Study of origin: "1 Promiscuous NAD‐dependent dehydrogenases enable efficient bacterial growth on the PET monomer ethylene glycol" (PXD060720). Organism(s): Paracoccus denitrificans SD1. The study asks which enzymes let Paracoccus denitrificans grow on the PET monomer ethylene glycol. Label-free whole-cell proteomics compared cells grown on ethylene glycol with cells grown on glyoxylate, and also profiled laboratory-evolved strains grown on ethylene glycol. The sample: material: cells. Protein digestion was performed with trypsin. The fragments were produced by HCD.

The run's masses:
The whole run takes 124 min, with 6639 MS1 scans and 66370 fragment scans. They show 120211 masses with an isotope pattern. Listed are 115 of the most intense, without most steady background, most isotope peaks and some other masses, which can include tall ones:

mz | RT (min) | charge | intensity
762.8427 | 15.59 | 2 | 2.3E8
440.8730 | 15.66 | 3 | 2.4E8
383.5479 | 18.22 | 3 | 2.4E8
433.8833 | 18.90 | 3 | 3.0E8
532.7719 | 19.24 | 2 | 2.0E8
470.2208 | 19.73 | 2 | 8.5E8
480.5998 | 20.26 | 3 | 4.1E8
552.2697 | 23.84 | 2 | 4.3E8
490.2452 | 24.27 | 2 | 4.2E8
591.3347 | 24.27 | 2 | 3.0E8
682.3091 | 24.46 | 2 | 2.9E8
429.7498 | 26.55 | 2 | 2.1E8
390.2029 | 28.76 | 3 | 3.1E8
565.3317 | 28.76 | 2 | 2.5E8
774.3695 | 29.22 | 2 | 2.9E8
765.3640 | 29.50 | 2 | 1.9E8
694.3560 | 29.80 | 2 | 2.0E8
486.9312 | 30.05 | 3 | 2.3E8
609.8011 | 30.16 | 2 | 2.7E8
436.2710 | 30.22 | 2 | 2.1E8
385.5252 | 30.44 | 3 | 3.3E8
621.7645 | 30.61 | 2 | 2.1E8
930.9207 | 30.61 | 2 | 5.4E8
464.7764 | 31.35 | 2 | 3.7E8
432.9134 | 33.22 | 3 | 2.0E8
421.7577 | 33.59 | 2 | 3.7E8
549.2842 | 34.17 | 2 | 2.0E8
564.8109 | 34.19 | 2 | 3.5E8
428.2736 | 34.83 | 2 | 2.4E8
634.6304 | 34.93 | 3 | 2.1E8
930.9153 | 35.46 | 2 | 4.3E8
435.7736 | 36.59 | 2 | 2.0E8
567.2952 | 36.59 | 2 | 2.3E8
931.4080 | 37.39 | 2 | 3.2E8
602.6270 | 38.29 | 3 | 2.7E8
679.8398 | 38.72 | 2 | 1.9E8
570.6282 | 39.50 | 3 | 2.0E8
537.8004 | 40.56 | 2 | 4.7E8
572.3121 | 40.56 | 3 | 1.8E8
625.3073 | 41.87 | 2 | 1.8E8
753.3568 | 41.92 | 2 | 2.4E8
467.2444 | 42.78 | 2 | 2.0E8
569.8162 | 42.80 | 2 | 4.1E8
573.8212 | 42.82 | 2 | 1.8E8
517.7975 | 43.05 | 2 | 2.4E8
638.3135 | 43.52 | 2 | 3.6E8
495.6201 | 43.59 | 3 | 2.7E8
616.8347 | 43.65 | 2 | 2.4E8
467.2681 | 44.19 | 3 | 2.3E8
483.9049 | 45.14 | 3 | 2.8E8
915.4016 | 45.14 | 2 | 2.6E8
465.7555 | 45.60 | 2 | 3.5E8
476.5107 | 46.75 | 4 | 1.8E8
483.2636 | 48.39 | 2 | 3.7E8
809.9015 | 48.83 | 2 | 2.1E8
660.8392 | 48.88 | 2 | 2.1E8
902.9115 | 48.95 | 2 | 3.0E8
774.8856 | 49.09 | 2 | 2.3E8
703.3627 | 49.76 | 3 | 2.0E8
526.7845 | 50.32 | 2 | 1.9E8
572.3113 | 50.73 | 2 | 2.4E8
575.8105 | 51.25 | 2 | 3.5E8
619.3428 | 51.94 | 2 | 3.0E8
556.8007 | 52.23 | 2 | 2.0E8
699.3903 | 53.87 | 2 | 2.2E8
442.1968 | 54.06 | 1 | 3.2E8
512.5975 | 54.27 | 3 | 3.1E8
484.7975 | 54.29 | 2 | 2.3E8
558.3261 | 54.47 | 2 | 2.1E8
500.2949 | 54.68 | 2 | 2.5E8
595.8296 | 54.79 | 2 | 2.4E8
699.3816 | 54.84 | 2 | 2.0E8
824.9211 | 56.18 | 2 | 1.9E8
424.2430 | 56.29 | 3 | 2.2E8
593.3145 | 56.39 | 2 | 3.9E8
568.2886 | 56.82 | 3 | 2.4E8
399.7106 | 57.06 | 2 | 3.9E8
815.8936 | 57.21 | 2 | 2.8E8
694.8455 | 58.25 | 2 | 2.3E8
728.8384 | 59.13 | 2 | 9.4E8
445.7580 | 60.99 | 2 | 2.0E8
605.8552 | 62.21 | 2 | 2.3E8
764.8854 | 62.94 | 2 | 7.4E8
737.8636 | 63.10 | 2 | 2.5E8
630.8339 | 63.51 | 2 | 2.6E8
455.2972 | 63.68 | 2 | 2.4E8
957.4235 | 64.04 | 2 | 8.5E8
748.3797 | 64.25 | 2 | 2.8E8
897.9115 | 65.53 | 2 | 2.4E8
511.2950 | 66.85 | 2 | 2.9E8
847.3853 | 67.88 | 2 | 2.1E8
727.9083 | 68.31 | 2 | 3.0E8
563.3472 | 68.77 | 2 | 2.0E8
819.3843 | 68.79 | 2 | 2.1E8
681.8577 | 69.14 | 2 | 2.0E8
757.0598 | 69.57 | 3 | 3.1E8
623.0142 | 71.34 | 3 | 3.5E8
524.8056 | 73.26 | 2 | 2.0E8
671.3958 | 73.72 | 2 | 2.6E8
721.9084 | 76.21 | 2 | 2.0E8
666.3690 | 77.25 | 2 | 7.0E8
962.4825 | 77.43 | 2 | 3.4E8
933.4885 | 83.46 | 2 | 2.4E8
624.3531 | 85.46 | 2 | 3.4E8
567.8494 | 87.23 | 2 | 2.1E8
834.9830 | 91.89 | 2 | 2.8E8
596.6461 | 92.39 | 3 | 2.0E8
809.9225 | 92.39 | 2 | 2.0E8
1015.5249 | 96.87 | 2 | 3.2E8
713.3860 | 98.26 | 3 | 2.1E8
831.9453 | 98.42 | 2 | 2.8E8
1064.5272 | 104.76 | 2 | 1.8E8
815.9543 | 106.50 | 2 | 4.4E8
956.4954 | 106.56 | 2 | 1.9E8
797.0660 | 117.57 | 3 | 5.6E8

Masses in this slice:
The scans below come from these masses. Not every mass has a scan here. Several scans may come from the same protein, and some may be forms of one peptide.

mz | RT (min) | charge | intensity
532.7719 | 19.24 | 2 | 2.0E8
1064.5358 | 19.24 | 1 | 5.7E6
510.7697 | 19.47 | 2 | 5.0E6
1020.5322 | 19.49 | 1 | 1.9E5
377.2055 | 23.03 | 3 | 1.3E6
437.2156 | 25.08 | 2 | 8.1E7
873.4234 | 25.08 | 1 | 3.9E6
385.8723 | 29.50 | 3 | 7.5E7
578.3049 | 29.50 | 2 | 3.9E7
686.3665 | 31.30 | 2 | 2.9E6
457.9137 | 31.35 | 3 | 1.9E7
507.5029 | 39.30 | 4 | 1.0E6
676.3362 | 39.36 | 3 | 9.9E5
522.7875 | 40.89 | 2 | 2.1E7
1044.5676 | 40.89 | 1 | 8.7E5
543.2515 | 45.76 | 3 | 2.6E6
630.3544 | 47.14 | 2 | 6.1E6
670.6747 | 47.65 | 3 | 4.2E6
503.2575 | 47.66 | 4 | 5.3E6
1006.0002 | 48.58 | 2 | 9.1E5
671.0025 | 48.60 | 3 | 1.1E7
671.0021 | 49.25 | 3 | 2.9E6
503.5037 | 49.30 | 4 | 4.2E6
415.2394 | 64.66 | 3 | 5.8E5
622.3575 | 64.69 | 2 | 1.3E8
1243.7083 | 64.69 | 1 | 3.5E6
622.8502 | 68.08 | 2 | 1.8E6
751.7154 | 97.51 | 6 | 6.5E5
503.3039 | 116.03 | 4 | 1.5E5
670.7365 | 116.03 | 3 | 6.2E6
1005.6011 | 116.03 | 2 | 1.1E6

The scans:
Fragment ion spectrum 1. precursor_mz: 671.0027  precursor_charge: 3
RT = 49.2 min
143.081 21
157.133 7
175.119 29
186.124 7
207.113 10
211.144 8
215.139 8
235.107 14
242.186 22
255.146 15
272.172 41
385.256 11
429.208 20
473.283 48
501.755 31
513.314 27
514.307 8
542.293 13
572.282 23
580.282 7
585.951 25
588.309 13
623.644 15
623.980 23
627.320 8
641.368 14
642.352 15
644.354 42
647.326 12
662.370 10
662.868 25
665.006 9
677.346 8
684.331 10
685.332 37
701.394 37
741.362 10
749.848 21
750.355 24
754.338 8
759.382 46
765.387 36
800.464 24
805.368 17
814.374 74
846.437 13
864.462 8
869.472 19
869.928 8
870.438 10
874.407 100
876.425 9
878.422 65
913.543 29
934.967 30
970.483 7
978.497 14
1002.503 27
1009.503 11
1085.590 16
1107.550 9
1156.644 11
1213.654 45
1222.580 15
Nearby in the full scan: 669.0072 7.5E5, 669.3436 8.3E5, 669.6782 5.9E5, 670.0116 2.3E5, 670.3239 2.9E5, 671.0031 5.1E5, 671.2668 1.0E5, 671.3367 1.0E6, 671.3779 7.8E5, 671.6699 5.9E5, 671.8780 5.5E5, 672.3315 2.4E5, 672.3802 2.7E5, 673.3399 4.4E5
Suggested sequence: AALKEEFGYKN[Deamidated]DMQIPR
Chance of being right: 99%
Runners-up: none
Source protein: Large ribosomal subunit protein uL5 (rplE, A1B039)
Assigned peaks: 175.119 y1; 272.172 y2; 385.256 y3; 513.314 y4; 644.354 y5; 759.382 y6; 874.407 y7; 1002.503 y8; 501.755 y8^2; 1222.580 y10; 685.332 y11^2; 814.374 y13^2; 878.422 y14^2; 585.951 y14^3; 934.967 y15^2; 623.644 y15^3; 970.483 y16^2; 647.326 y16^3; 143.081 b2; 642.352 b6; 846.437 b8; 1009.503 b9; 684.331 b12^2; 749.848 b13^2; 255.146 y2-17; 805.368 b14-17^2; 665.006 precursor-18^3; 211.144 int(IP); 242.186 int(LK); 623.980 y15^3+i; 750.355 b13^2+i

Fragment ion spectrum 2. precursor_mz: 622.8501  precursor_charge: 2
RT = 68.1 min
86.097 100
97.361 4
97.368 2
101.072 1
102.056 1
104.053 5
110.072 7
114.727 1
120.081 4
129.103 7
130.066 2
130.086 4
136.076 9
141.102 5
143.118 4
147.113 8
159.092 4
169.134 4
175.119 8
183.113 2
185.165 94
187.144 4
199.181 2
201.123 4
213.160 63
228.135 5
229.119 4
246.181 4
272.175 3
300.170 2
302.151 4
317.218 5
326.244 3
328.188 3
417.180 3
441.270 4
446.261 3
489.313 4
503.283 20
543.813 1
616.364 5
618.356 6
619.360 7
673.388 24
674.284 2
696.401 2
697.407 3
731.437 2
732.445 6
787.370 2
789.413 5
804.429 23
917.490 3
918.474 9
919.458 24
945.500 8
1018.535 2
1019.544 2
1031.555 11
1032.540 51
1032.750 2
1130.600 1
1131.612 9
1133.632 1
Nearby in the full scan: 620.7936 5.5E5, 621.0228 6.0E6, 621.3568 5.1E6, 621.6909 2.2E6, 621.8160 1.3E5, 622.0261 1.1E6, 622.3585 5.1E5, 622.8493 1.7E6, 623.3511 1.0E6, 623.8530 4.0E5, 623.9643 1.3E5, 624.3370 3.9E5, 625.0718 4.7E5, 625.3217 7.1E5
Suggested sequence: IVLN[Deamidated]MGIGEAVK
Chance of being right: 99%
Runners-up: none
Source protein: Large ribosomal subunit protein uL5 (rplE, A1B039)
Assigned peaks: 147.113 y1; 246.181 y2; 317.218 y3; 446.261 y4; 503.283 y5; 616.364 y6; 673.388 y7; 804.429 y8; 919.458 y9; 1032.540 y10; 1131.612 y11; 213.160 b2; 326.244 b3; 441.270 b4; 129.103 y1-18; 130.086 y1-17; 300.170 y6-17^2; 185.165 a2; 201.123 int(LN[Deamidated]-28); 228.135 int(GIG); 229.119 int(LN[Deamidated]); 302.151 int(MGI); 328.188 int(VLN[Deamidated]); 417.180 int(LN[Deamidated]MG); 86.097 L/I immonium; 102.056 E immonium; 104.053 M immonium

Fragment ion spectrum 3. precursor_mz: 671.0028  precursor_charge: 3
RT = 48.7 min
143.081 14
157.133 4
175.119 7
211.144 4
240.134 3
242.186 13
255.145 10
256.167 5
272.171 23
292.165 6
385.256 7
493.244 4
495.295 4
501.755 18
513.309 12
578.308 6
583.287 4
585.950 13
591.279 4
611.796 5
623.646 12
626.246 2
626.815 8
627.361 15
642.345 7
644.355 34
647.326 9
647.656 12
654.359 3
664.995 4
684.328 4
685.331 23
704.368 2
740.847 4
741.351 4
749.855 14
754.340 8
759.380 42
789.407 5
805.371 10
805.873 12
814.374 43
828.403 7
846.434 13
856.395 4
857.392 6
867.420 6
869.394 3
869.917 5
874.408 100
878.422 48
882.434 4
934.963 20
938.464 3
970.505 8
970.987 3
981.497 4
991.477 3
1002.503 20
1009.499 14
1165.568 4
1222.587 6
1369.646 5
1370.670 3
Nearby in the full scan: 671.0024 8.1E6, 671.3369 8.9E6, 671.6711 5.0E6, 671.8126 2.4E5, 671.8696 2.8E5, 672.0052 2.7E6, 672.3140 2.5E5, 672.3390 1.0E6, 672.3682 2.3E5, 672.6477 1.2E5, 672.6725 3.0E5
Same precursor as scan 1. The peaks in common include that scan's y10, y11^2, y13^2, y14^2, y14^3, y15^2, y15^3 and y16^3.
Suggested sequence: AALKEEFGYKN[Deamidated]DMQIPR
Chance of being right: 99%
Runners-up: none
Source protein: Large ribosomal subunit protein uL5 (rplE, A1B039)
Assigned peaks: 175.119 y1; 272.171 y2; 385.256 y3; 644.355 y5; 759.380 y6; 874.408 y7; 1002.503 y8; 501.755 y8^2; 1165.568 y9; 583.287 y9^2; 1222.587 y10; 611.796 y10^2; 1369.646 y11; 685.331 y11^2; 814.374 y13^2; 878.422 y14^2; 585.950 y14^3; 934.963 y15^2; 623.646 y15^3; 647.326 y16^3; 143.081 b2; 256.167 b3; 642.345 b6; 789.407 b7; 846.434 b8; 1009.499 b9; 626.815 b11^2; 684.328 b12^2; 749.855 b13^2; 255.145 y2-17; 856.395 y7-18; 493.244 y8-17^2; 495.295 b5-18; 740.847 b13-18^2; 805.371 b14-17^2; 981.497 a9; 664.995 precursor-18^3; 211.144 int(IP); 242.186 int(LK); 292.165 int(YK); 647.656 y16^3+i; 741.351 b13-18^2+i; 805.873 b14-17^2+i

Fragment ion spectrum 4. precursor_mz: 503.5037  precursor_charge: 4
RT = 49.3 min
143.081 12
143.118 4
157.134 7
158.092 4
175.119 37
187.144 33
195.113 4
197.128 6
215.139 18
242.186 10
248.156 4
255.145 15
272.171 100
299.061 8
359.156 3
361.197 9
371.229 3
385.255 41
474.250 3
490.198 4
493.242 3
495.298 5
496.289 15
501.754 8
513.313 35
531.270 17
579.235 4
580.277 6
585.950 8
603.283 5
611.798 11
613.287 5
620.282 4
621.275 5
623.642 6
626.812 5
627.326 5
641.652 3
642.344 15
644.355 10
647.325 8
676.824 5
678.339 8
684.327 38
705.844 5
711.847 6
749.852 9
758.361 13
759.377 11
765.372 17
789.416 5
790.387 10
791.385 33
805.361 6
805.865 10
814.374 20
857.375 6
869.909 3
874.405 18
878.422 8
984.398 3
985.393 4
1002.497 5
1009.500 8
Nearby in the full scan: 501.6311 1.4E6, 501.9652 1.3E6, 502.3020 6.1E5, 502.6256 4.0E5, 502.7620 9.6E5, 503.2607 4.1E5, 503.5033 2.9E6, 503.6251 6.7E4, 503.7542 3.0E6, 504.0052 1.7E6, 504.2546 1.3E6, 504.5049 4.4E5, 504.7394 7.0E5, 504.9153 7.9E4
Same neutral mass as scan 1, in a different charge state and at about the same time. Recurring here: scan 1's y7, y8, y8^2, y13^2, y14^2, y14^3, y15^3 and y16^3.
Suggested sequence: AALKEEFGYKN[Deamidated]DMQIPR
Chance of being right: 99%
Runners-up: none
Source protein: Large ribosomal subunit protein uL5 (rplE, A1B039)
Assigned peaks: 175.119 y1; 272.171 y2; 385.255 y3; 644.355 y5; 759.377 y6; 874.405 y7; 1002.497 y8; 501.754 y8^2; 611.798 y10^2; 814.374 y13^2; 878.422 y14^2; 585.950 y14^3; 623.642 y15^3; 647.325 y16^3; 143.081 b2; 642.344 b6; 789.416 b7; 1009.500 b9; 626.812 b11^2; 684.327 b12^2; 749.852 b13^2; 158.092 y1-17; 255.145 y2-17; 496.289 y4-17; 627.326 y5-17; 857.375 y7-17; 493.242 y8-17^2; 603.283 y10-17^2; 676.824 y11-17^2; 805.865 y13-17^2; 869.909 y14-17^2; 805.361 b14-17^2; 242.186 int(LK); 359.156 int(KN[Deamidated]D); 371.229 int(LKE); 490.198 int(KN[Deamidated]DM)

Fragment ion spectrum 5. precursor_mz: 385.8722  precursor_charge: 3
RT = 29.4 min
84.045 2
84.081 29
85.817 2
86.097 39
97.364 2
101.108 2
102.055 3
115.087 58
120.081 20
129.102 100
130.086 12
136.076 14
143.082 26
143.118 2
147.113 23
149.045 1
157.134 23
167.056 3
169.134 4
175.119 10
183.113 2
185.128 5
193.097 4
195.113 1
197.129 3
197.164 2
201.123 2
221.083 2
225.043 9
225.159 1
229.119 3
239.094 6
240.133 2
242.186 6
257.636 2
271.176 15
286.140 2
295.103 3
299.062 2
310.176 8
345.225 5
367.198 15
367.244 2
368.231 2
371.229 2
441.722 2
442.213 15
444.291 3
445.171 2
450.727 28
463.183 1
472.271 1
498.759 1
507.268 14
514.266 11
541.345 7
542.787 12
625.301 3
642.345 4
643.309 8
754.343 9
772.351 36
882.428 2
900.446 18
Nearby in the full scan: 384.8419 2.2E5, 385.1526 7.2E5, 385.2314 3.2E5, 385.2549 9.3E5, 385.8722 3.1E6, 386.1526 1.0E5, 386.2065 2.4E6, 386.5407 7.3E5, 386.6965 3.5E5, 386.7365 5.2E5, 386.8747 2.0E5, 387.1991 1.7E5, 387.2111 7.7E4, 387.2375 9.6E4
Against scan 4, the neutral mass is about 855.39 Da lighter. Shared peaks include that scan's b2 and b6. Shifted by that mass, divided by the ion's charge: scan 4's y14^2 to 450.727 (y7^2 here).
Suggested sequence: AALKEEFGYK
Chance of being right: 99%
Runners-up: none
Source protein: Large ribosomal subunit protein uL5 (rplE, A1B039)
Assigned peaks: 147.113 y1; 310.176 y2; 367.198 y3; 514.266 y4; 257.636 y4^2; 643.309 y5; 772.351 y6; 900.446 y7; 450.727 y7^2; 507.268 y8^2; 542.787 y9^2; 143.082 b2; 642.345 b6; 129.102 y1-18; 130.086 y1-17; 625.301 y5-18; 754.343 y6-18; 882.428 y7-18; 441.722 y7-18^2; 442.213 y7-17^2; 498.759 y8-17^2; 115.087 a2; 157.134 int(AL-28); 185.128 int(AL); 242.186 int(LK); 371.229 int(LKE); 463.183 int(EEFG); 84.045 E-18 immonium; 84.081 K-17 immonium; 86.097 L/I immonium; 101.108 K immonium; 102.055 E immonium; 120.081 F immonium; 136.076 Y immonium

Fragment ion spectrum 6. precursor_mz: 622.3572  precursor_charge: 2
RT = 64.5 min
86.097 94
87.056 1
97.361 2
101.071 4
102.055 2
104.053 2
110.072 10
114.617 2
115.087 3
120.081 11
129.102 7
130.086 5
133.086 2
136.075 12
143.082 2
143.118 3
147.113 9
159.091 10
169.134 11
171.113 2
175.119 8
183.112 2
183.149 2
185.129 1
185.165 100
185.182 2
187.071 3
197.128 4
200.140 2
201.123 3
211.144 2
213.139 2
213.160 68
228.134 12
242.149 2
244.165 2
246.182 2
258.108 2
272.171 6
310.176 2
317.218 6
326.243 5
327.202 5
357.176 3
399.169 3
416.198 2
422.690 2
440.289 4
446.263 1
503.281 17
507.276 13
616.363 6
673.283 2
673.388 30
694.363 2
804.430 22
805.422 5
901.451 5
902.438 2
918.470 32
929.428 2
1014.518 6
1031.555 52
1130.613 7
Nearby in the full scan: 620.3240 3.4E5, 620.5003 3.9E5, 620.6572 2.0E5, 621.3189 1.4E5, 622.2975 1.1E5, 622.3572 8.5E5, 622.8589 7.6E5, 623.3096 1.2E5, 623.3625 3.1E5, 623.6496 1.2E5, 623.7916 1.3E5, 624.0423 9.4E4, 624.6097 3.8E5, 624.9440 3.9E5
Relative to scan 2, the neutral mass is about 0.99 Da lighter. Shared peaks include scan 2's y1, y2, y3, y4, y5, y6, y7 and y8. Moved by the same mass: scan 2's b4 to 440.289, y9 to 918.470, y10 to 1031.555, y11 to 1130.613.
Suggested sequence: IVLNMGIGEAVK
Chance of being right: 99%
Runners-up: none
Source protein: Large ribosomal subunit protein uL5 (rplE, A1B039)
Assigned peaks: 147.113 y1; 246.182 y2; 317.218 y3; 446.263 y4; 503.281 y5; 616.363 y6; 673.388 y7; 804.430 y8; 918.470 y9; 1031.555 y10; 1130.613 y11; 213.160 b2; 326.243 b3; 440.289 b4; 129.102 y1-18; 130.086 y1-17; 901.451 y9-17; 1014.518 y10-17; 507.276 y10-18^2; 185.165 a2; 143.118 int(GI-28); 171.113 int(GI); 187.071 int(GE); 200.140 int(LN-28); 228.134 int(LN); 258.108 int(GEA); 327.202 int(VLN); 357.176 int(GIGE); 416.198 int(LNMG); 86.097 L/I immonium; 87.056 N immonium; 102.055 E immonium; 104.053 M immonium

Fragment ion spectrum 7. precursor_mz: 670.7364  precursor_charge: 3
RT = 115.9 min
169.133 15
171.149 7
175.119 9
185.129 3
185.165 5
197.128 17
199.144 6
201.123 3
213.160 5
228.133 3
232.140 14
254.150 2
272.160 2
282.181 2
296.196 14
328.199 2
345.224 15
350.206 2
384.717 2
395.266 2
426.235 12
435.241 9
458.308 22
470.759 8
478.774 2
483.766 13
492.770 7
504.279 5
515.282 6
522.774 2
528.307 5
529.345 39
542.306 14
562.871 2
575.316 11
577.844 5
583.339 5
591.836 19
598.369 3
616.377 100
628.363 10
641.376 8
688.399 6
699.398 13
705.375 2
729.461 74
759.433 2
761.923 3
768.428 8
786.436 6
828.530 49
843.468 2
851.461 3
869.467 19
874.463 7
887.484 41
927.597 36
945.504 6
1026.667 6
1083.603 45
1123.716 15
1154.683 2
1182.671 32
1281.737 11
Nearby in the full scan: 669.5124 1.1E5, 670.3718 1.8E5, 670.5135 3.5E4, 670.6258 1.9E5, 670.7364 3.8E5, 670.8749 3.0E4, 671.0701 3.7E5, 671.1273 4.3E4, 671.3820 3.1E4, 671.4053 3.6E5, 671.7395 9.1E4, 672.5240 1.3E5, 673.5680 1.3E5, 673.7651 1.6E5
Suggested sequence: KGESLLASTPVVVLSAILGR
Chance of being right: 99%
Runners-up: none
Source protein: Aconitase (Pden_4567, A1BAT6)
Assigned peaks: 175.119 y1; 232.140 y2; 345.224 y3; 458.308 y4; 529.345 y5; 616.377 y6; 729.461 y7; 828.530 y8; 927.597 y9; 1026.667 y10; 1123.716 y11; 515.282 b5; 628.363 b6; 699.398 b7; 350.206 b7^2; 786.436 b8; 887.484 b9; 492.770 b10^2; 1083.603 b11; 542.306 b11^2; 1182.671 b12; 591.836 b12^2; 1281.737 b13; 641.376 b13^2; 328.199 y3-17; 598.369 y6-18; 768.428 b8-18; 384.717 b8-18^2; 869.467 b9-18; 435.241 b9-18^2; 483.766 b10-18^2; 1154.683 a12; 169.133 int(PV-28); 171.149 int(VV-28); 185.129 int(LA); 185.165 int(VL-28); 197.128 int(PV); 199.144 int(VV); 201.123 int(SL); 213.160 int(VL); 254.150 int(LAS-18); 272.160 int(LAS); 296.196 int(PVV); 395.266 int(PVVV)
Probable co-eluting peptide: VGAVAENATAKPGELLVLADALAESLR [z=4] - 228.133 b3; 504.279 y4; 575.316 y5; 688.399 y6; 759.433 y7; 874.463 y8; 945.504 y9

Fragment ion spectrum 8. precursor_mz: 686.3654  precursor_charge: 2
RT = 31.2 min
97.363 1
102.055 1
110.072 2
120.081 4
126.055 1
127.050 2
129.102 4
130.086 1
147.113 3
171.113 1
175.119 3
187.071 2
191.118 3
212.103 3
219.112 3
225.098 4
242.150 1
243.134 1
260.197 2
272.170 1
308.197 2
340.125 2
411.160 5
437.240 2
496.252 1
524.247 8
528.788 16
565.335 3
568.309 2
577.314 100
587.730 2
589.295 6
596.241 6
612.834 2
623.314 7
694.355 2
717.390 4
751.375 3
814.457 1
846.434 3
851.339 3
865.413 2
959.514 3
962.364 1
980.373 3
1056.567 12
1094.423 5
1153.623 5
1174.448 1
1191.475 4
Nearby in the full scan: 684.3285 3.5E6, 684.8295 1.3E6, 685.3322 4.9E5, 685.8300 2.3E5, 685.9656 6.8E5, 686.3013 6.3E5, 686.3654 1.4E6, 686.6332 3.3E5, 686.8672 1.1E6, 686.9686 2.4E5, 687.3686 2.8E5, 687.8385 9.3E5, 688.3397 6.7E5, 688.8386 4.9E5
Suggested sequence: FAPPLEKPETSR
Chance of being right: 99%
Runners-up: none
Source protein: Aconitase (Pden_4567, A1BAT6)
Assigned peaks: 175.119 y1; 589.295 y5; 717.390 y6; 846.434 y7; 959.514 y8; 1056.567 y9; 528.788 y9^2; 1153.623 y10; 577.314 y10^2; 612.834 y11^2; 219.112 b2; 568.309 y10-18^2; 191.118 a2; 243.134 int(LE); 308.197 int(PPL); 437.240 int(PPLE); 565.335 int(PPLEK); 102.055 E immonium; 120.081 F immonium

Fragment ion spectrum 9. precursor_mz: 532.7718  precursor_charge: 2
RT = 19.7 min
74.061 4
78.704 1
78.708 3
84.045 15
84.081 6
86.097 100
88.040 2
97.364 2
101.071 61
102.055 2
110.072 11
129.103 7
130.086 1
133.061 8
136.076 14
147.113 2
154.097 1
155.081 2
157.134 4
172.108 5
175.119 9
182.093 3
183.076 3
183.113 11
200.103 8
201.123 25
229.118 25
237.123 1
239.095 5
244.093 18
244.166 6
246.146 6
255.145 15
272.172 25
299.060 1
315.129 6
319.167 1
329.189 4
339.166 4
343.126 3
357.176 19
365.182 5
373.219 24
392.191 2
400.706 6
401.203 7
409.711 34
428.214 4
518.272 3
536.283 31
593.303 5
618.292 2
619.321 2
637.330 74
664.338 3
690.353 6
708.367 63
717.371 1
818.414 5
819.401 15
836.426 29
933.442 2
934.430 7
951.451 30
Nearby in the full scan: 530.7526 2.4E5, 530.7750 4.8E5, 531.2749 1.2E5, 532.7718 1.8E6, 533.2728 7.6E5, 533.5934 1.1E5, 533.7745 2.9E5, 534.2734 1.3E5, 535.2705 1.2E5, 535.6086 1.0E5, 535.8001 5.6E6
Suggested sequence: LDQATYTPR
Chance of being right: 99%
Runners-up: none
Source protein: Large ribosomal subunit protein uL5 (rplE, A1B039)
Assigned peaks: 175.119 y1; 272.172 y2; 373.219 y3; 536.283 y4; 637.330 y5; 319.167 y5^2; 708.367 y6; 836.426 y7; 951.451 y8; 229.118 b2; 357.176 b3; 428.214 b4; 255.145 y2-17; 518.272 y4-18; 619.321 y5-18; 690.353 y6-18; 818.414 y7-18; 819.401 y7-17; 409.711 y7-18^2; 933.442 y8-18; 934.430 y8-17; 339.166 b3-18; 201.123 a2; 172.108 int(QA-28); 200.103 int(QA); 244.093 int(DQ); 315.129 int(DQA); 74.061 T immonium; 84.045 Q-17 immonium; 86.097 L/I immonium; 88.040 D immonium; 101.071 Q immonium; 136.076 Y immonium

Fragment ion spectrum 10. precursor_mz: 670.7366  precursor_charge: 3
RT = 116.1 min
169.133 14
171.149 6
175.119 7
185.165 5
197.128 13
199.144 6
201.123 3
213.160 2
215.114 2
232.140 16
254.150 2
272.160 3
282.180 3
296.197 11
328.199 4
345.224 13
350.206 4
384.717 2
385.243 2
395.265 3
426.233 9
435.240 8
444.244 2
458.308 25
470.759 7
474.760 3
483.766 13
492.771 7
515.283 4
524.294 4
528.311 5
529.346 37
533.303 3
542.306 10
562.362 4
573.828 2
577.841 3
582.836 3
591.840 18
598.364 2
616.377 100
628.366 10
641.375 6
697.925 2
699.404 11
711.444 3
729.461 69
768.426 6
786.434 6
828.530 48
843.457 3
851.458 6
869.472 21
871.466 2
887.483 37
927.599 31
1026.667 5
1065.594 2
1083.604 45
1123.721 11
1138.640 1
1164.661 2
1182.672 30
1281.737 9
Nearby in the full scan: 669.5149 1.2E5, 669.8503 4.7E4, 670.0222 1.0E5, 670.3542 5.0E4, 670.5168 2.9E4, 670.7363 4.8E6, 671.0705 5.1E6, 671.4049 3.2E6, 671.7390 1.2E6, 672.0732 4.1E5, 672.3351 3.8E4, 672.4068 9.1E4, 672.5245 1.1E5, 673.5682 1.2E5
Same precursor as scan 7 and at about the same time. Shared peaks include that scan's y4, y5, y6, y7, y8, y9, y10 and y11.
Suggested sequence: KGESLLASTPVVVLSAILGR
Chance of being right: 99%
Runners-up: none
Source protein: Aconitase (Pden_4567, A1BAT6)
Assigned peaks: 175.119 y1; 232.140 y2; 345.224 y3; 458.308 y4; 529.346 y5; 616.377 y6; 729.461 y7; 828.530 y8; 927.599 y9; 1026.667 y10; 1123.721 y11; 562.362 y11^2; 515.283 b5; 628.366 b6; 699.404 b7; 350.206 b7^2; 786.434 b8; 887.483 b9; 444.244 b9^2; 492.771 b10^2; 1083.604 b11; 542.306 b11^2; 1182.672 b12; 591.840 b12^2; 1281.737 b13; 641.375 b13^2; 215.114 y2-17; 328.199 y3-17; 598.364 y6-18; 711.444 y7-18; 768.426 b8-18; 384.717 b8-18^2; 869.472 b9-18; 435.240 b9-18^2; 483.766 b10-18^2; 1065.594 b11-18; 533.303 b11-18^2; 1164.661 b12-18; 582.836 b12-18^2; 169.133 int(PV-28); 171.149 int(VV-28); 185.165 int(VL-28); 197.128 int(PV); 199.144 int(VV); 201.123 int(SL); 213.160 int(VL); 254.150 int(LAS-18); 272.160 int(LAS); 296.197 int(PVV); 385.243 int(SLLA); 395.265 int(PVVV)

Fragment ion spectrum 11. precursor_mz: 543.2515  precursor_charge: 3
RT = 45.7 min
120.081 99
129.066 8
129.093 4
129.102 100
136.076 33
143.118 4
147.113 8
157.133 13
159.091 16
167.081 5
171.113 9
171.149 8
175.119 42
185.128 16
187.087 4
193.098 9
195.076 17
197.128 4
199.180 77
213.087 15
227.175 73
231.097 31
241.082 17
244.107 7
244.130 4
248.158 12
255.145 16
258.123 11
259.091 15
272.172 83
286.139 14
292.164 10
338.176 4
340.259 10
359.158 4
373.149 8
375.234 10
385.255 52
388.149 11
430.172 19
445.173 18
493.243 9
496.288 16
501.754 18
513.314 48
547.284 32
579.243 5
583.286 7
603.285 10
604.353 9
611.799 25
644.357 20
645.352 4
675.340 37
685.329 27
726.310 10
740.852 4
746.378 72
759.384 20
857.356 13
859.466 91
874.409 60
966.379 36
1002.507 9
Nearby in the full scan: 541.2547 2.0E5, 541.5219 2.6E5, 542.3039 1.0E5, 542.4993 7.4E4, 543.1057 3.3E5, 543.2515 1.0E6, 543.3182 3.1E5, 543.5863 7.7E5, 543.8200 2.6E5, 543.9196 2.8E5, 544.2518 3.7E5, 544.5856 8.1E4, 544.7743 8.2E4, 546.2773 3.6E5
Against scan 4, this peptide measures about 383.25 Da lighter. Shared peaks include that scan's y2, y3, y5, y6, y7, y8, y8^2 and y10^2. Shifted by that mass: scan 4's b6 to 259.091 (b2 here).
Suggested sequence: EEFGYKN[Deamidated]DMQIPR
Chance of being right: 99%
Runners-up: none
Source protein: Large ribosomal subunit protein uL5 (rplE, A1B039)
Assigned peaks: 175.119 y1; 272.172 y2; 385.255 y3; 513.314 y4; 644.357 y5; 759.384 y6; 874.409 y7; 1002.507 y8; 501.754 y8^2; 583.286 y9^2; 611.799 y10^2; 685.329 y11^2; 259.091 b2; 255.145 y2-17; 496.288 y4-17; 493.243 y8-17^2; 603.285 y10-17^2; 740.852 y12-18^2; 241.082 b2-18; 388.149 b3-18; 445.173 b4-18; 966.379 b8-18; 231.097 a2; 244.130 int(KN[Deamidated]); 292.164 int(YK); 359.158 int(KN[Deamidated]D); 120.081 F immonium; 136.076 Y immonium

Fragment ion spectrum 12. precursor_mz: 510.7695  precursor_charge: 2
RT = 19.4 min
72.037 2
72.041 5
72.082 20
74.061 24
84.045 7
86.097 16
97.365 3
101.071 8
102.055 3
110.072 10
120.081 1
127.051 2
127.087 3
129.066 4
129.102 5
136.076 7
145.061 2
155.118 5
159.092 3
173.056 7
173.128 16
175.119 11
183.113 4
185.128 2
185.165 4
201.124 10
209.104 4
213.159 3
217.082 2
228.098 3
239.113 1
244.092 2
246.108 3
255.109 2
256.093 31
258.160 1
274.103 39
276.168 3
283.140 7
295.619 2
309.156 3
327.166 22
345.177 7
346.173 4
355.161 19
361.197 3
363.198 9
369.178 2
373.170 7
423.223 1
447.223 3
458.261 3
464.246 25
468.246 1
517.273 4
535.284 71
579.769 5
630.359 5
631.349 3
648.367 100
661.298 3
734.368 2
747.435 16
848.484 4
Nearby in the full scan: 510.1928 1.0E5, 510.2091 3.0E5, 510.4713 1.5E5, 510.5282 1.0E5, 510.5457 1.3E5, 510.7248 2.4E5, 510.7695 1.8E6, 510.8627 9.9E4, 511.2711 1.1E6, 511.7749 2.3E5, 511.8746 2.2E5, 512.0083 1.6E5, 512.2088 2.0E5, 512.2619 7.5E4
Suggested sequence: GDTVLATSTR
Chance of being right: 99%
Runners-up: none
Source protein: Aconitase (Pden_4567, A1BAT6)
Assigned peaks: 175.119 y1; 276.168 y2; 363.198 y3; 464.246 y4; 535.284 y5; 648.367 y6; 747.435 y7; 848.484 y8; 173.056 b2; 274.103 b3; 373.170 b4; 346.173 y3-17; 447.223 y4-17; 517.273 y5-18; 630.359 y6-18; 256.093 b3-18; 355.161 b4-18; 468.246 b5-18; 145.061 a2; 246.108 a3; 345.177 a4; 173.128 int(TV-28); 183.113 int(TV-18); 185.128 int(LA); 185.165 int(VL-28); 201.124 int(TV); 213.159 int(VL); 217.082 int(DT); 72.082 V immonium; 74.061 T immonium; 86.097 L/I immonium

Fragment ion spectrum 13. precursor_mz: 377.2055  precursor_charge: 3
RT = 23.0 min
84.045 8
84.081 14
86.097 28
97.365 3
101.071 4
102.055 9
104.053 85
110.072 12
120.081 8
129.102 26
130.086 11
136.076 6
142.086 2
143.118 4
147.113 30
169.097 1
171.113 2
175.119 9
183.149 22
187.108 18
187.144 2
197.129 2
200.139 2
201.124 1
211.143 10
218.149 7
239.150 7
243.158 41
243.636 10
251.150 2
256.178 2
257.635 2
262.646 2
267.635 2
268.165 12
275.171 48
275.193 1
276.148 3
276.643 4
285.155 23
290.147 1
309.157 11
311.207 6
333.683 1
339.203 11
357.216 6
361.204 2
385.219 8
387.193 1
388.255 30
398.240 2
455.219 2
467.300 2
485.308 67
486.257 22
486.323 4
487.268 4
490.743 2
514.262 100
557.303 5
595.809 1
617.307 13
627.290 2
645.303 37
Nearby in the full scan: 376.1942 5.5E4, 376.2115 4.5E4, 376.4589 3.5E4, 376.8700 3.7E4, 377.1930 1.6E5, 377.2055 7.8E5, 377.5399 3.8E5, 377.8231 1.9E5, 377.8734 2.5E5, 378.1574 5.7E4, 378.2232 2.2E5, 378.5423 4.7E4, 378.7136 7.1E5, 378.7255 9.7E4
Suggested sequence: VREEMPLGAK
Chance of being right: 99%
Runners-up: none
Source protein: a variant or close relative of Large ribosomal subunit protein uL5 (rplE, A1B039)
Assigned peaks: 147.113 y1; 218.149 y2; 275.171 y3; 388.255 y4; 485.308 y5; 243.158 y5^2; 256.178 b2; 385.219 b3; 514.262 b4; 257.635 b4^2; 645.303 b5; 129.102 y1-18; 130.086 y1-17; 200.139 y2-18; 201.124 y2-17; 239.150 b2-17; 120.081 b2-17^2; 627.290 b5-18; 617.307 a5; 143.118 int(LG-28); 171.113 int(LG); 183.149 int(PL-28); 211.143 int(PL); 268.165 int(PLG); 339.203 int(PLGA); 84.045 E-18 immonium; 84.081 K-17 immonium; 86.097 L/I immonium; 102.055 E immonium; 104.053 M immonium

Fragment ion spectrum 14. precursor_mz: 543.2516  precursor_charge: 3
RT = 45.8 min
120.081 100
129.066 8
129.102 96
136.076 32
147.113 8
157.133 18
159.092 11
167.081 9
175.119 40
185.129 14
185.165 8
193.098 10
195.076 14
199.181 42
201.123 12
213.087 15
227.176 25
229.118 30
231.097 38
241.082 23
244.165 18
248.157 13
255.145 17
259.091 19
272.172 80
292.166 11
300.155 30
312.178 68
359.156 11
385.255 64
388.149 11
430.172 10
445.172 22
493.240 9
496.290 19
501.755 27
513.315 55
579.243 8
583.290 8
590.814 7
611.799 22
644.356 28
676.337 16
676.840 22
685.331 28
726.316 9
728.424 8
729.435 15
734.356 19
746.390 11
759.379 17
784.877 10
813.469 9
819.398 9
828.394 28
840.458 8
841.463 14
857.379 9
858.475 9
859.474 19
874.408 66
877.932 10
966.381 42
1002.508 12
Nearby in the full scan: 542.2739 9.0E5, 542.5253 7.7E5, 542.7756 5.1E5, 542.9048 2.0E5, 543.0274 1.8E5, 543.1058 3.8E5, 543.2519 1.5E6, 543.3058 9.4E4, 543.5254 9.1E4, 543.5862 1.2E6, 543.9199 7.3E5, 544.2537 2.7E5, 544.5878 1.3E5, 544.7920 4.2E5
Same precursor as scan 11 and at about the same time. The peaks in common include scan 11's y5, y6, y7, y8, y8^2, y9^2, y10^2 and y11^2.
Suggested sequence: EEFGYKN[Deamidated]DMQIPR
Chance of being right: 99%
Runners-up: none
Source protein: Large ribosomal subunit protein uL5 (rplE, A1B039)
Assigned peaks: 175.119 y1; 272.172 y2; 385.255 y3; 513.315 y4; 644.356 y5; 759.379 y6; 874.408 y7; 1002.508 y8; 501.755 y8^2; 583.290 y9^2; 611.799 y10^2; 685.331 y11^2; 259.091 b2; 255.145 y2-17; 496.290 y4-17; 857.379 y7-17; 493.240 y8-17^2; 241.082 b2-18; 388.149 b3-18; 445.172 b4-18; 966.381 b8-18; 231.097 a2; 292.166 int(YK); 359.156 int(KN[Deamidated]D); 120.081 F immonium; 136.076 Y immonium

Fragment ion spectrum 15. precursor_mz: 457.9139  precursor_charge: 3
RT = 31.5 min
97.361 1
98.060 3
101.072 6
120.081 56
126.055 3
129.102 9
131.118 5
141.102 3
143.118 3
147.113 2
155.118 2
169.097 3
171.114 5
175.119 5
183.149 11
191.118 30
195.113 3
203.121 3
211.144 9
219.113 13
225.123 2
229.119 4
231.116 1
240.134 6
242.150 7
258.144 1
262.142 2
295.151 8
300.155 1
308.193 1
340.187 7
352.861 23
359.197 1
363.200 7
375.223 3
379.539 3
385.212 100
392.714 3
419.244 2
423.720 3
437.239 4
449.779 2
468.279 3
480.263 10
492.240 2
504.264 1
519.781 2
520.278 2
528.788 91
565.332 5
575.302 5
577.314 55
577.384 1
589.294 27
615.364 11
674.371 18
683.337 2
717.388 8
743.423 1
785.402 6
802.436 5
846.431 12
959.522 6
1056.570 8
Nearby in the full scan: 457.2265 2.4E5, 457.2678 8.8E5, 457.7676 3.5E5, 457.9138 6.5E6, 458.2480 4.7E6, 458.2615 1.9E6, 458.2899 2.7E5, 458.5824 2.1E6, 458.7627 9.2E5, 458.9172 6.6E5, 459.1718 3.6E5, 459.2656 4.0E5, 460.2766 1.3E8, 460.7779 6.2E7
The same neutral mass as scan 8, at another charge and at about the same time. Shared peaks include scan 8's y1, y5, y6, y7, y8, y9, y9^2 and y10^2.
Suggested sequence: FAPPLEKPETSR
Chance of being right: 99%
Runners-up: none
Source protein: Aconitase (Pden_4567, A1BAT6)
Assigned peaks: 175.119 y1; 363.200 y3; 492.240 y4; 589.294 y5; 295.151 y5^2; 717.388 y6; 359.197 y6^2; 846.431 y7; 423.720 y7^2; 959.522 y8; 480.263 y8^2; 1056.570 y9; 528.788 y9^2; 352.861 y9^3; 577.314 y10^2; 385.212 y10^3; 219.113 b2; 519.781 y9-18^2; 520.278 y9-17^2; 191.118 a2; 141.102 int(AP-28); 169.097 int(AP); 183.149 int(PL-28); 195.113 int(PP); 211.144 int(PL); 240.134 int(EK-18); 258.144 int(EK); 340.187 int(PLE); 437.239 int(PPLE); 468.279 int(PLEK); 565.332 int(PPLEK); 120.081 F immonium

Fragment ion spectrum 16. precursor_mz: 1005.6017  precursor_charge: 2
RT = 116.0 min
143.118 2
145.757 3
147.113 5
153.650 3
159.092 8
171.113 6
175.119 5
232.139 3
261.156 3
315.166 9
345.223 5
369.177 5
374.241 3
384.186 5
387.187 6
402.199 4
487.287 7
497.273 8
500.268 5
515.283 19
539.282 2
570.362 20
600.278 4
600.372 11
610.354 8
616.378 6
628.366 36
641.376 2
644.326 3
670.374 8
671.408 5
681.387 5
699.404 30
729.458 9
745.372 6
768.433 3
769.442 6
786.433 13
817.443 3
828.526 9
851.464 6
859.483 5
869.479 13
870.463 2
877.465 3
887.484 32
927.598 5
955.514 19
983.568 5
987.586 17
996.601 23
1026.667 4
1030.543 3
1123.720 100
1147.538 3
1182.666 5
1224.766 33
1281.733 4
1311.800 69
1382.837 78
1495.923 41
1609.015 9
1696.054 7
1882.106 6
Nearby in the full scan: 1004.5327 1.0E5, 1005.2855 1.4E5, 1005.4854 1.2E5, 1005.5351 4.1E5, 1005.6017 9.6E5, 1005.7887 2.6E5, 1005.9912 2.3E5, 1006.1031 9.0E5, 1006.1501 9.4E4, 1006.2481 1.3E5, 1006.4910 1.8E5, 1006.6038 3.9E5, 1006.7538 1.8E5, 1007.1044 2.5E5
The same neutral mass as scan 10, at another charge and at about the same time. Recurring here: that scan's y2, y3, y6, y7, y8, y9, y10 and y11.
Suggested sequence: KGESLLASTPVVVLSAILGR
Chance of being right: 99%
Runners-up: none
Source protein: Aconitase (Pden_4567, A1BAT6)
Assigned peaks: 175.119 y1; 232.139 y2; 345.223 y3; 616.378 y6; 729.458 y7; 828.526 y8; 927.598 y9; 1026.667 y10; 1123.720 y11; 1224.766 y12; 1311.800 y13; 1382.837 y14; 1495.923 y15; 1609.015 y16; 1882.106 y19; 315.166 b3; 402.199 b4; 515.283 b5; 628.366 b6; 699.404 b7; 786.433 b8; 887.484 b9; 1182.666 b12; 1281.733 b13; 641.376 b13^2; 384.186 b4-18; 497.273 b5-18; 610.354 b6-18; 681.387 b7-18; 869.479 b9-18; 870.463 b9-17; 487.287 a5; 600.372 a6; 671.408 a7; 859.483 a9; 996.601 precursor-18^2; 387.187 int(GESL)
Probable co-eluting peptide: AVEGSLLVVDATQGVEAQTLANVYQAIDAGHDIVPVLNK [z=4] - 147.113 y1; 171.113 b2; 261.156 y2; 374.241 y3; 570.362 y5; 670.374 b7; 769.442 b8

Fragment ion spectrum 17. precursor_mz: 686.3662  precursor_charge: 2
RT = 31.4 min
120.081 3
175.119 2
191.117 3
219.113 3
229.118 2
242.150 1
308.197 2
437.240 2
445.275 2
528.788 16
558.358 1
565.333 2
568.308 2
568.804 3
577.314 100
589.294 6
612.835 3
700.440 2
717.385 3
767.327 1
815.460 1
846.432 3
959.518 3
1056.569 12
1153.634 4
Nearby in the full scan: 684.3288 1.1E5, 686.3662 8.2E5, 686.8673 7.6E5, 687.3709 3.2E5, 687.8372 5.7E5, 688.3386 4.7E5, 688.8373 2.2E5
Same precursor as scan 8 and at about the same time. Shared peaks include scan 8's y5, y6, y7, y8, y9, y9^2, y10^2 and y11^2.
Suggested sequence: FAPPLEKPETSR
Chance of being right: 99%
Runners-up: none
Source protein: Aconitase (Pden_4567, A1BAT6)
Assigned peaks: 175.119 y1; 589.294 y5; 717.385 y6; 846.432 y7; 959.518 y8; 1056.569 y9; 528.788 y9^2; 577.314 y10^2; 612.835 y11^2; 219.113 b2; 568.308 y10-18^2; 568.804 y10-17^2; 191.117 a2; 308.197 int(PPL); 437.240 int(PPLE); 565.333 int(PPLEK); 120.081 F immonium

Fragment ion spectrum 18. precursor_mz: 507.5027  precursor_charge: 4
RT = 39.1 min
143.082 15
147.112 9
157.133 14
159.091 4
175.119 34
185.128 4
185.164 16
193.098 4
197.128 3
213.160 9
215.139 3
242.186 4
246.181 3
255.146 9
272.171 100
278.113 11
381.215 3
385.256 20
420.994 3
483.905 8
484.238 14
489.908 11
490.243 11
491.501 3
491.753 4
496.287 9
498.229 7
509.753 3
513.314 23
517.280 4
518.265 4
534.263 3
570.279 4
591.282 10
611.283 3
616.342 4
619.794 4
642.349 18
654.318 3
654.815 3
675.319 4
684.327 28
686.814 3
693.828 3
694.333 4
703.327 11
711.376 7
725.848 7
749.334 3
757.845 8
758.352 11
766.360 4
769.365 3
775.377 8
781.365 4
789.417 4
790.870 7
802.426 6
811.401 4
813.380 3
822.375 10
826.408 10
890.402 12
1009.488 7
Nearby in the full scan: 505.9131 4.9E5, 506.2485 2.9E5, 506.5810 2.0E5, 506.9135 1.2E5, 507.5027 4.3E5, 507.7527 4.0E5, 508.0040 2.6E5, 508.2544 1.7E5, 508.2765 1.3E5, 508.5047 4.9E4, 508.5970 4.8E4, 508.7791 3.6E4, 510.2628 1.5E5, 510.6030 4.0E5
Compared with scan 3, this peptide measures about 16.00 Da heavier. Recurring here: that scan's b2, b6, b7, b12^2, y1, y2 and y3. Moved by the same mass, divided by the ion's charge: scan 3's b13^2 to 757.845, y6 to 775.377, y7 to 890.402, y8^2 to 509.753, y9^2 to 591.282.
Suggested sequence: AALKEEFGYKN[Deamidated]DM[Oxidation]QIPR
Chance of being right: 99%
Runners-up: none
Source protein: Large ribosomal subunit protein uL5 (rplE, A1B039)
Assigned peaks: 175.119 y1; 272.171 y2; 385.256 y3; 513.314 y4; 775.377 y6; 890.402 y7; 509.753 y8^2; 591.282 y9^2; 619.794 y10^2; 822.375 y13^2; 143.082 b2; 642.349 b6; 789.417 b7; 684.327 b12^2; 757.845 b13^2; 255.146 y2-17; 496.287 y4-17; 711.376 y6-64; 758.352 y6-17; 826.408 y7-64; 611.283 y10-17^2; 675.319 b12-18^2; 749.334 b13-17^2; 491.501 precursor-64^4; 157.133 int(AL-28); 185.128 int(AL); 242.186 int(LK); 491.753 precursor-64^4+i

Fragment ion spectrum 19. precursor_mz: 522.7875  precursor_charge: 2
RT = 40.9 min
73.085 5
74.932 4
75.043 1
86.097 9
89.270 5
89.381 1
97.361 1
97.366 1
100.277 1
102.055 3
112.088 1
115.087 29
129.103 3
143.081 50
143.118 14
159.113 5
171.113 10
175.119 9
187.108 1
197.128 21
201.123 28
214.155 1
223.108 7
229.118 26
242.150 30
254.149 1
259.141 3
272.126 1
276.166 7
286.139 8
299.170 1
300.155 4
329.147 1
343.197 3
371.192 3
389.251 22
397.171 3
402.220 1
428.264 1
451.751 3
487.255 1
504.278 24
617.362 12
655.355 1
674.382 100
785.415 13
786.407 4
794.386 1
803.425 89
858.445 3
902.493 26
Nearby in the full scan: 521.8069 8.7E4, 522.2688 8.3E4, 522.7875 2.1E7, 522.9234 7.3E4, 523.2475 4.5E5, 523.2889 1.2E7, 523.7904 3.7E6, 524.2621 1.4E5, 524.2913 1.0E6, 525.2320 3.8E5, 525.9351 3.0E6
Suggested sequence: AAVEGIDLTR
Chance of being right: 99%
Runners-up: none
Source protein: Aconitase (Pden_4567, A1BAT6)
Assigned peaks: 175.119 y1; 276.166 y2; 389.251 y3; 504.278 y4; 617.362 y5; 674.382 y6; 803.425 y7; 402.220 y7^2; 902.493 y8; 451.751 y8^2; 143.081 b2; 242.150 b3; 371.192 b4; 259.141 y2-17; 487.255 y4-17; 785.415 y7-18; 115.087 a2; 214.155 a3; 343.197 a4; 143.118 int(AV-28); 171.113 int(AV); 201.123 int(VE-28); 229.118 int(VE); 286.139 int(VEG); 300.155 int(AVE); 86.097 L/I immonium; 102.055 E immonium; 112.088 R-17 immonium

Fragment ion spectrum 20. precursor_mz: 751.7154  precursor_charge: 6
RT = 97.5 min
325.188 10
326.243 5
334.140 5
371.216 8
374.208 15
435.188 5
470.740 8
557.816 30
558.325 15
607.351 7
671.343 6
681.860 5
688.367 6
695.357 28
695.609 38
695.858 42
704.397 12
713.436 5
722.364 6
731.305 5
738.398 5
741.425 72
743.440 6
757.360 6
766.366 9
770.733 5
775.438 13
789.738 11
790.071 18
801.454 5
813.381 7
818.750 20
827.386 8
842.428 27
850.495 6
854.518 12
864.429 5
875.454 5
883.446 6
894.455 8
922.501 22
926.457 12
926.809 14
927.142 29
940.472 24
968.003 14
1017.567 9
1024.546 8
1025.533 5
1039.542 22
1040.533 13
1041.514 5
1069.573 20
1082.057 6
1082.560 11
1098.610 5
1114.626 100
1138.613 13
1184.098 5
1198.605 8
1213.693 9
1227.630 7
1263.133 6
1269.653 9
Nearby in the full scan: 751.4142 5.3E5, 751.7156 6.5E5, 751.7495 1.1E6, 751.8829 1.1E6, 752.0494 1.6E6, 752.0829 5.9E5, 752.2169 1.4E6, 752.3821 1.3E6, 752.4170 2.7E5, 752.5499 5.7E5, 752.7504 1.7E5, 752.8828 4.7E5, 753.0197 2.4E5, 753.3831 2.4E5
Suggested sequence: unknown
A peptide near this m/z would explain some peaks: VILDGEAGQGVVPYLPLDQLR [z=3] - 326.243 b3; 741.425 y6; 883.446 b9; 940.472 b10; 1017.567 y8; 1039.542 b11; 1114.626 y9; 1138.613 b12; 1213.693 y10

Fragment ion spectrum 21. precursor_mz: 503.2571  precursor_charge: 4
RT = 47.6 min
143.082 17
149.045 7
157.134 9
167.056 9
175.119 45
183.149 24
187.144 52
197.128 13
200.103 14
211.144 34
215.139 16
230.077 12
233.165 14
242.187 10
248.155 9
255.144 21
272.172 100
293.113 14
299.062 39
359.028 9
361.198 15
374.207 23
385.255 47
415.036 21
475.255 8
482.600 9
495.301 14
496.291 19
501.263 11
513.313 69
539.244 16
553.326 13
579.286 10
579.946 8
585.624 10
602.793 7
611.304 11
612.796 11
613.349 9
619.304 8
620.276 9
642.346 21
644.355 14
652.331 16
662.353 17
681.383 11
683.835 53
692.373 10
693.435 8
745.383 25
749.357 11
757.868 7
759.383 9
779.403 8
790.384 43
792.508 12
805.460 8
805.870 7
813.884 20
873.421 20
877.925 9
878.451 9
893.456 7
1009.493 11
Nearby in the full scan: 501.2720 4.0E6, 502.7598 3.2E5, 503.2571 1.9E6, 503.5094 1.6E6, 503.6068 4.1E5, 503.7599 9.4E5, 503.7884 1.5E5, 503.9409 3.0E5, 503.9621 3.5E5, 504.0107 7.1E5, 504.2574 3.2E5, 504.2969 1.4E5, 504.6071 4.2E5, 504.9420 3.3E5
Compared with scan 4, the neutral mass is about 0.99 Da lighter. Shared peaks include that scan's b2, b6, b9, y1, y2, y3, y5 and y6. Shifted by that mass, divided by the ion's charge: scan 4's b12^2 to 683.835, b13^2 to 749.357, y7 to 873.421, y8^2 to 501.263, y10^2 to 611.304.
Suggested sequence: AALKEEFGYKNDMQIPR
Chance of being right: 99%
Runners-up: none
Source protein: Large ribosomal subunit protein uL5 (rplE, A1B039)
Assigned peaks: 175.119 y1; 272.172 y2; 385.255 y3; 644.355 y5; 759.383 y6; 873.421 y7; 501.263 y8^2; 611.304 y10^2; 813.884 y13^2; 877.925 y14^2; 585.624 y14^3; 143.082 b2; 642.346 b6; 1009.493 b9; 683.835 b12^2; 749.357 b13^2; 255.144 y2-17; 495.301 y4-18; 496.291 y4-17; 602.793 y10-17^2; 183.149 int(IP-28); 211.144 int(IP); 230.077 int(ND); 242.187 int(LK)

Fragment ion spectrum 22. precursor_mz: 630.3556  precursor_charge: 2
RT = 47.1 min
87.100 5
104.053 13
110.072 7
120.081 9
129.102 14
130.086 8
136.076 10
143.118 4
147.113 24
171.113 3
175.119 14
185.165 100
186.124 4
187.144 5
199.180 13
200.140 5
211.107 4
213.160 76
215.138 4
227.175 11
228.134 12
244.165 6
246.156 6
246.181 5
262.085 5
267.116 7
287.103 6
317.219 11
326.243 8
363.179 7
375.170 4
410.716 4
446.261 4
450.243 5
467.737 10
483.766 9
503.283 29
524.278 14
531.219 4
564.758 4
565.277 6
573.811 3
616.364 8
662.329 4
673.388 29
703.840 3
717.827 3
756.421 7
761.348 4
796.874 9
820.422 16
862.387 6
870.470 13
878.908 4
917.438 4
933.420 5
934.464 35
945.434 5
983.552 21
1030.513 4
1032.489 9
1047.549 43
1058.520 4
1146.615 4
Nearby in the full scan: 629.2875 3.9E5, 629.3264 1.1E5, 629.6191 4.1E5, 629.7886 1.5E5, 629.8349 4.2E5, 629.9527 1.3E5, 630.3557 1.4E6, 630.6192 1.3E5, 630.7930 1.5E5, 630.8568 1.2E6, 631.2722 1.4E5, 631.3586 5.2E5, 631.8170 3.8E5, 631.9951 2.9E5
Against scan 6, this peptide measures about 16.00 Da heavier. Recurring here: that scan's b3, y1, y2, y3, y4, y5, y6 and y7. Shifted by that mass: that scan's y8 to 820.422, y9 to 934.464, y10 to 1047.549, y11 to 1146.615.
Suggested sequence: IVLNM[Oxidation]GIGEAVK
Chance of being right: 99%
Runners-up: none
Source protein: Large ribosomal subunit protein uL5 (rplE, A1B039)
Assigned peaks: 147.113 y1; 246.181 y2; 317.219 y3; 446.261 y4; 503.283 y5; 616.364 y6; 673.388 y7; 820.422 y8; 410.716 y8^2; 934.464 y9; 467.737 y9^2; 1047.549 y10; 524.278 y10^2; 1146.615 y11; 573.811 y11^2; 213.160 b2; 326.243 b3; 129.102 y1-18; 130.086 y1-17; 756.421 y8-64; 870.470 y9-64; 917.438 y9-17; 983.552 y10-64; 1030.513 y10-17; 185.165 a2; 143.118 int(GI-28); 171.113 int(GI); 200.140 int(LN-28); 228.134 int(LN); 262.085 int(NM[Oxidation]); 375.170 int(LNM[Oxidation]); 104.053 M immonium

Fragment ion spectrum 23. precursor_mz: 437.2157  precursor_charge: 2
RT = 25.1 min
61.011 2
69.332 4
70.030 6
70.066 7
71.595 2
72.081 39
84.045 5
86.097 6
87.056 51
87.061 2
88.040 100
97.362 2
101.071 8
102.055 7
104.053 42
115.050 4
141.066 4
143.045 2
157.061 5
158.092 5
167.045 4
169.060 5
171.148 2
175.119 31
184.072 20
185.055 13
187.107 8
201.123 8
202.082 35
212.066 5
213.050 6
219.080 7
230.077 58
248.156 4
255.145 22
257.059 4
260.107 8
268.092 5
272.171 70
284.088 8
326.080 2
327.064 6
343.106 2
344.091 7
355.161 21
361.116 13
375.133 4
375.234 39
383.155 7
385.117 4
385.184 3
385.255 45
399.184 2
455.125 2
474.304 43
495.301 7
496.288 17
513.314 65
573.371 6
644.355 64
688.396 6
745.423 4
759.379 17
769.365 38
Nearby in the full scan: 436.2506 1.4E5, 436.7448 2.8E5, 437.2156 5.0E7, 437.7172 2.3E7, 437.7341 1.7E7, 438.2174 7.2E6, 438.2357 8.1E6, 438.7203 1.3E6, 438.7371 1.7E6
Relative to scan 21, the neutral mass is about 1136.58 Da lighter. Shared peaks include scan 21's y1, y2, y3, y5 and y6.
Suggested sequence: NDMQIPR
Chance of being right: 99%
Runners-up: none
Source protein: Large ribosomal subunit protein uL5 (rplE, A1B039)
Assigned peaks: 175.119 y1; 272.171 y2; 385.255 y3; 513.314 y4; 644.355 y5; 759.379 y6; 230.077 b2; 361.116 b3; 158.092 y1-17; 255.145 y2-17; 495.301 y4-18; 496.288 y4-17; 212.066 b2-18; 213.050 b2-17; 343.106 b3-18; 344.091 b3-17; 87.056 a1; 202.082 a2; 260.107 int(MQ); 375.133 int(DMQ); 70.066 P immonium; 84.045 Q-17 immonium; 86.097 L/I immonium; 88.040 D immonium; 101.071 Q immonium; 104.053 M immonium
Probable co-eluting peptide: EGDVVSIR [z=2] - 375.234 y3; 474.304 y4; 573.371 y5; 688.396 y6; 745.423 y7

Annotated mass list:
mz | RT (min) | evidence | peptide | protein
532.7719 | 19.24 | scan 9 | LDQATYTPR | rplE
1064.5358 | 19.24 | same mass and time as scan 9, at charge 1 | LDQATYTPR | rplE
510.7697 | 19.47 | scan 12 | GDTVLATSTR | Aconitase (A1BAT6)
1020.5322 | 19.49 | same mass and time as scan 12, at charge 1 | GDTVLATSTR | Aconitase (A1BAT6)
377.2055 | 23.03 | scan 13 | VREEMPLGAK | a variant or close relative of rplE
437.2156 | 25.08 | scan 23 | NDMQIPR | rplE
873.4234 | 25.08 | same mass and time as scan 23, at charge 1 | NDMQIPR | rplE
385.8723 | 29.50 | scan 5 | AALKEEFGYK | rplE
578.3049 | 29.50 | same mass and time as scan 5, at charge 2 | AALKEEFGYK | rplE
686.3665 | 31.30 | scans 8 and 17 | FAPPLEKPETSR | Aconitase (A1BAT6)
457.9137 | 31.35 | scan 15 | FAPPLEKPETSR | Aconitase (A1BAT6)
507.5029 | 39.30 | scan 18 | AALKEEFGYKN[Deamidated]DM[Oxidation]QIPR | rplE
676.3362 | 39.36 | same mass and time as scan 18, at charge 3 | AALKEEFGYKN[Deamidated]DM[Oxidation]QIPR | rplE
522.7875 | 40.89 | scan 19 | AAVEGIDLTR | Aconitase (A1BAT6)
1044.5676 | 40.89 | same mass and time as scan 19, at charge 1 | AAVEGIDLTR | Aconitase (A1BAT6)
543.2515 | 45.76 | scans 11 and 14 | EEFGYKN[Deamidated]DMQIPR | rplE
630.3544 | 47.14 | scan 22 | IVLNM[Oxidation]GIGEAVK | rplE
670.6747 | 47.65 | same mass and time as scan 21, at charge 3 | AALKEEFGYKNDMQIPR | rplE
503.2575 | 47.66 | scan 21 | AALKEEFGYKNDMQIPR | rplE
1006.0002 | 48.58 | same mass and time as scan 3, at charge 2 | AALKEEFGYKN[Deamidated]DMQIPR | rplE
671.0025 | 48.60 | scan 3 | AALKEEFGYKN[Deamidated]DMQIPR | rplE
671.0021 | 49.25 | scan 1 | AALKEEFGYKN[Deamidated]DMQIPR | rplE
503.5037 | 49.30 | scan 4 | AALKEEFGYKN[Deamidated]DMQIPR | rplE
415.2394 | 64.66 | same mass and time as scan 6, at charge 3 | IVLNMGIGEAVK | rplE
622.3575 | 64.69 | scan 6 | IVLNMGIGEAVK | rplE
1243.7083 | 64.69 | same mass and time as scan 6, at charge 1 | IVLNMGIGEAVK | rplE
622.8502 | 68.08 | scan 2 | IVLN[Deamidated]MGIGEAVK | rplE
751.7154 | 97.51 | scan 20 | not assigned | -
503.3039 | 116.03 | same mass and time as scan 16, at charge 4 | KGESLLASTPVVVLSAILGR | Aconitase (A1BAT6)
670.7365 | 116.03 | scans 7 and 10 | KGESLLASTPVVVLSAILGR | Aconitase (A1BAT6)
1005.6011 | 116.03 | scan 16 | KGESLLASTPVVVLSAILGR | Aconitase (A1BAT6)

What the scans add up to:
- Scans 1, 2, 3, 4, 5, 6, 9, 11, 13, 14, 18, 21, 22 and 23: 7 peptides of Large ribosomal subunit protein uL5 (rplE, A1B039) or of its close relatives.
- Scans 7, 8, 10, 12, 15, 16, 17 and 19: 4 peptides of Aconitase (Pden_4567, A1BAT6). These scans cover residues 854-863, 877-896 and 905-926 of its 930 residues.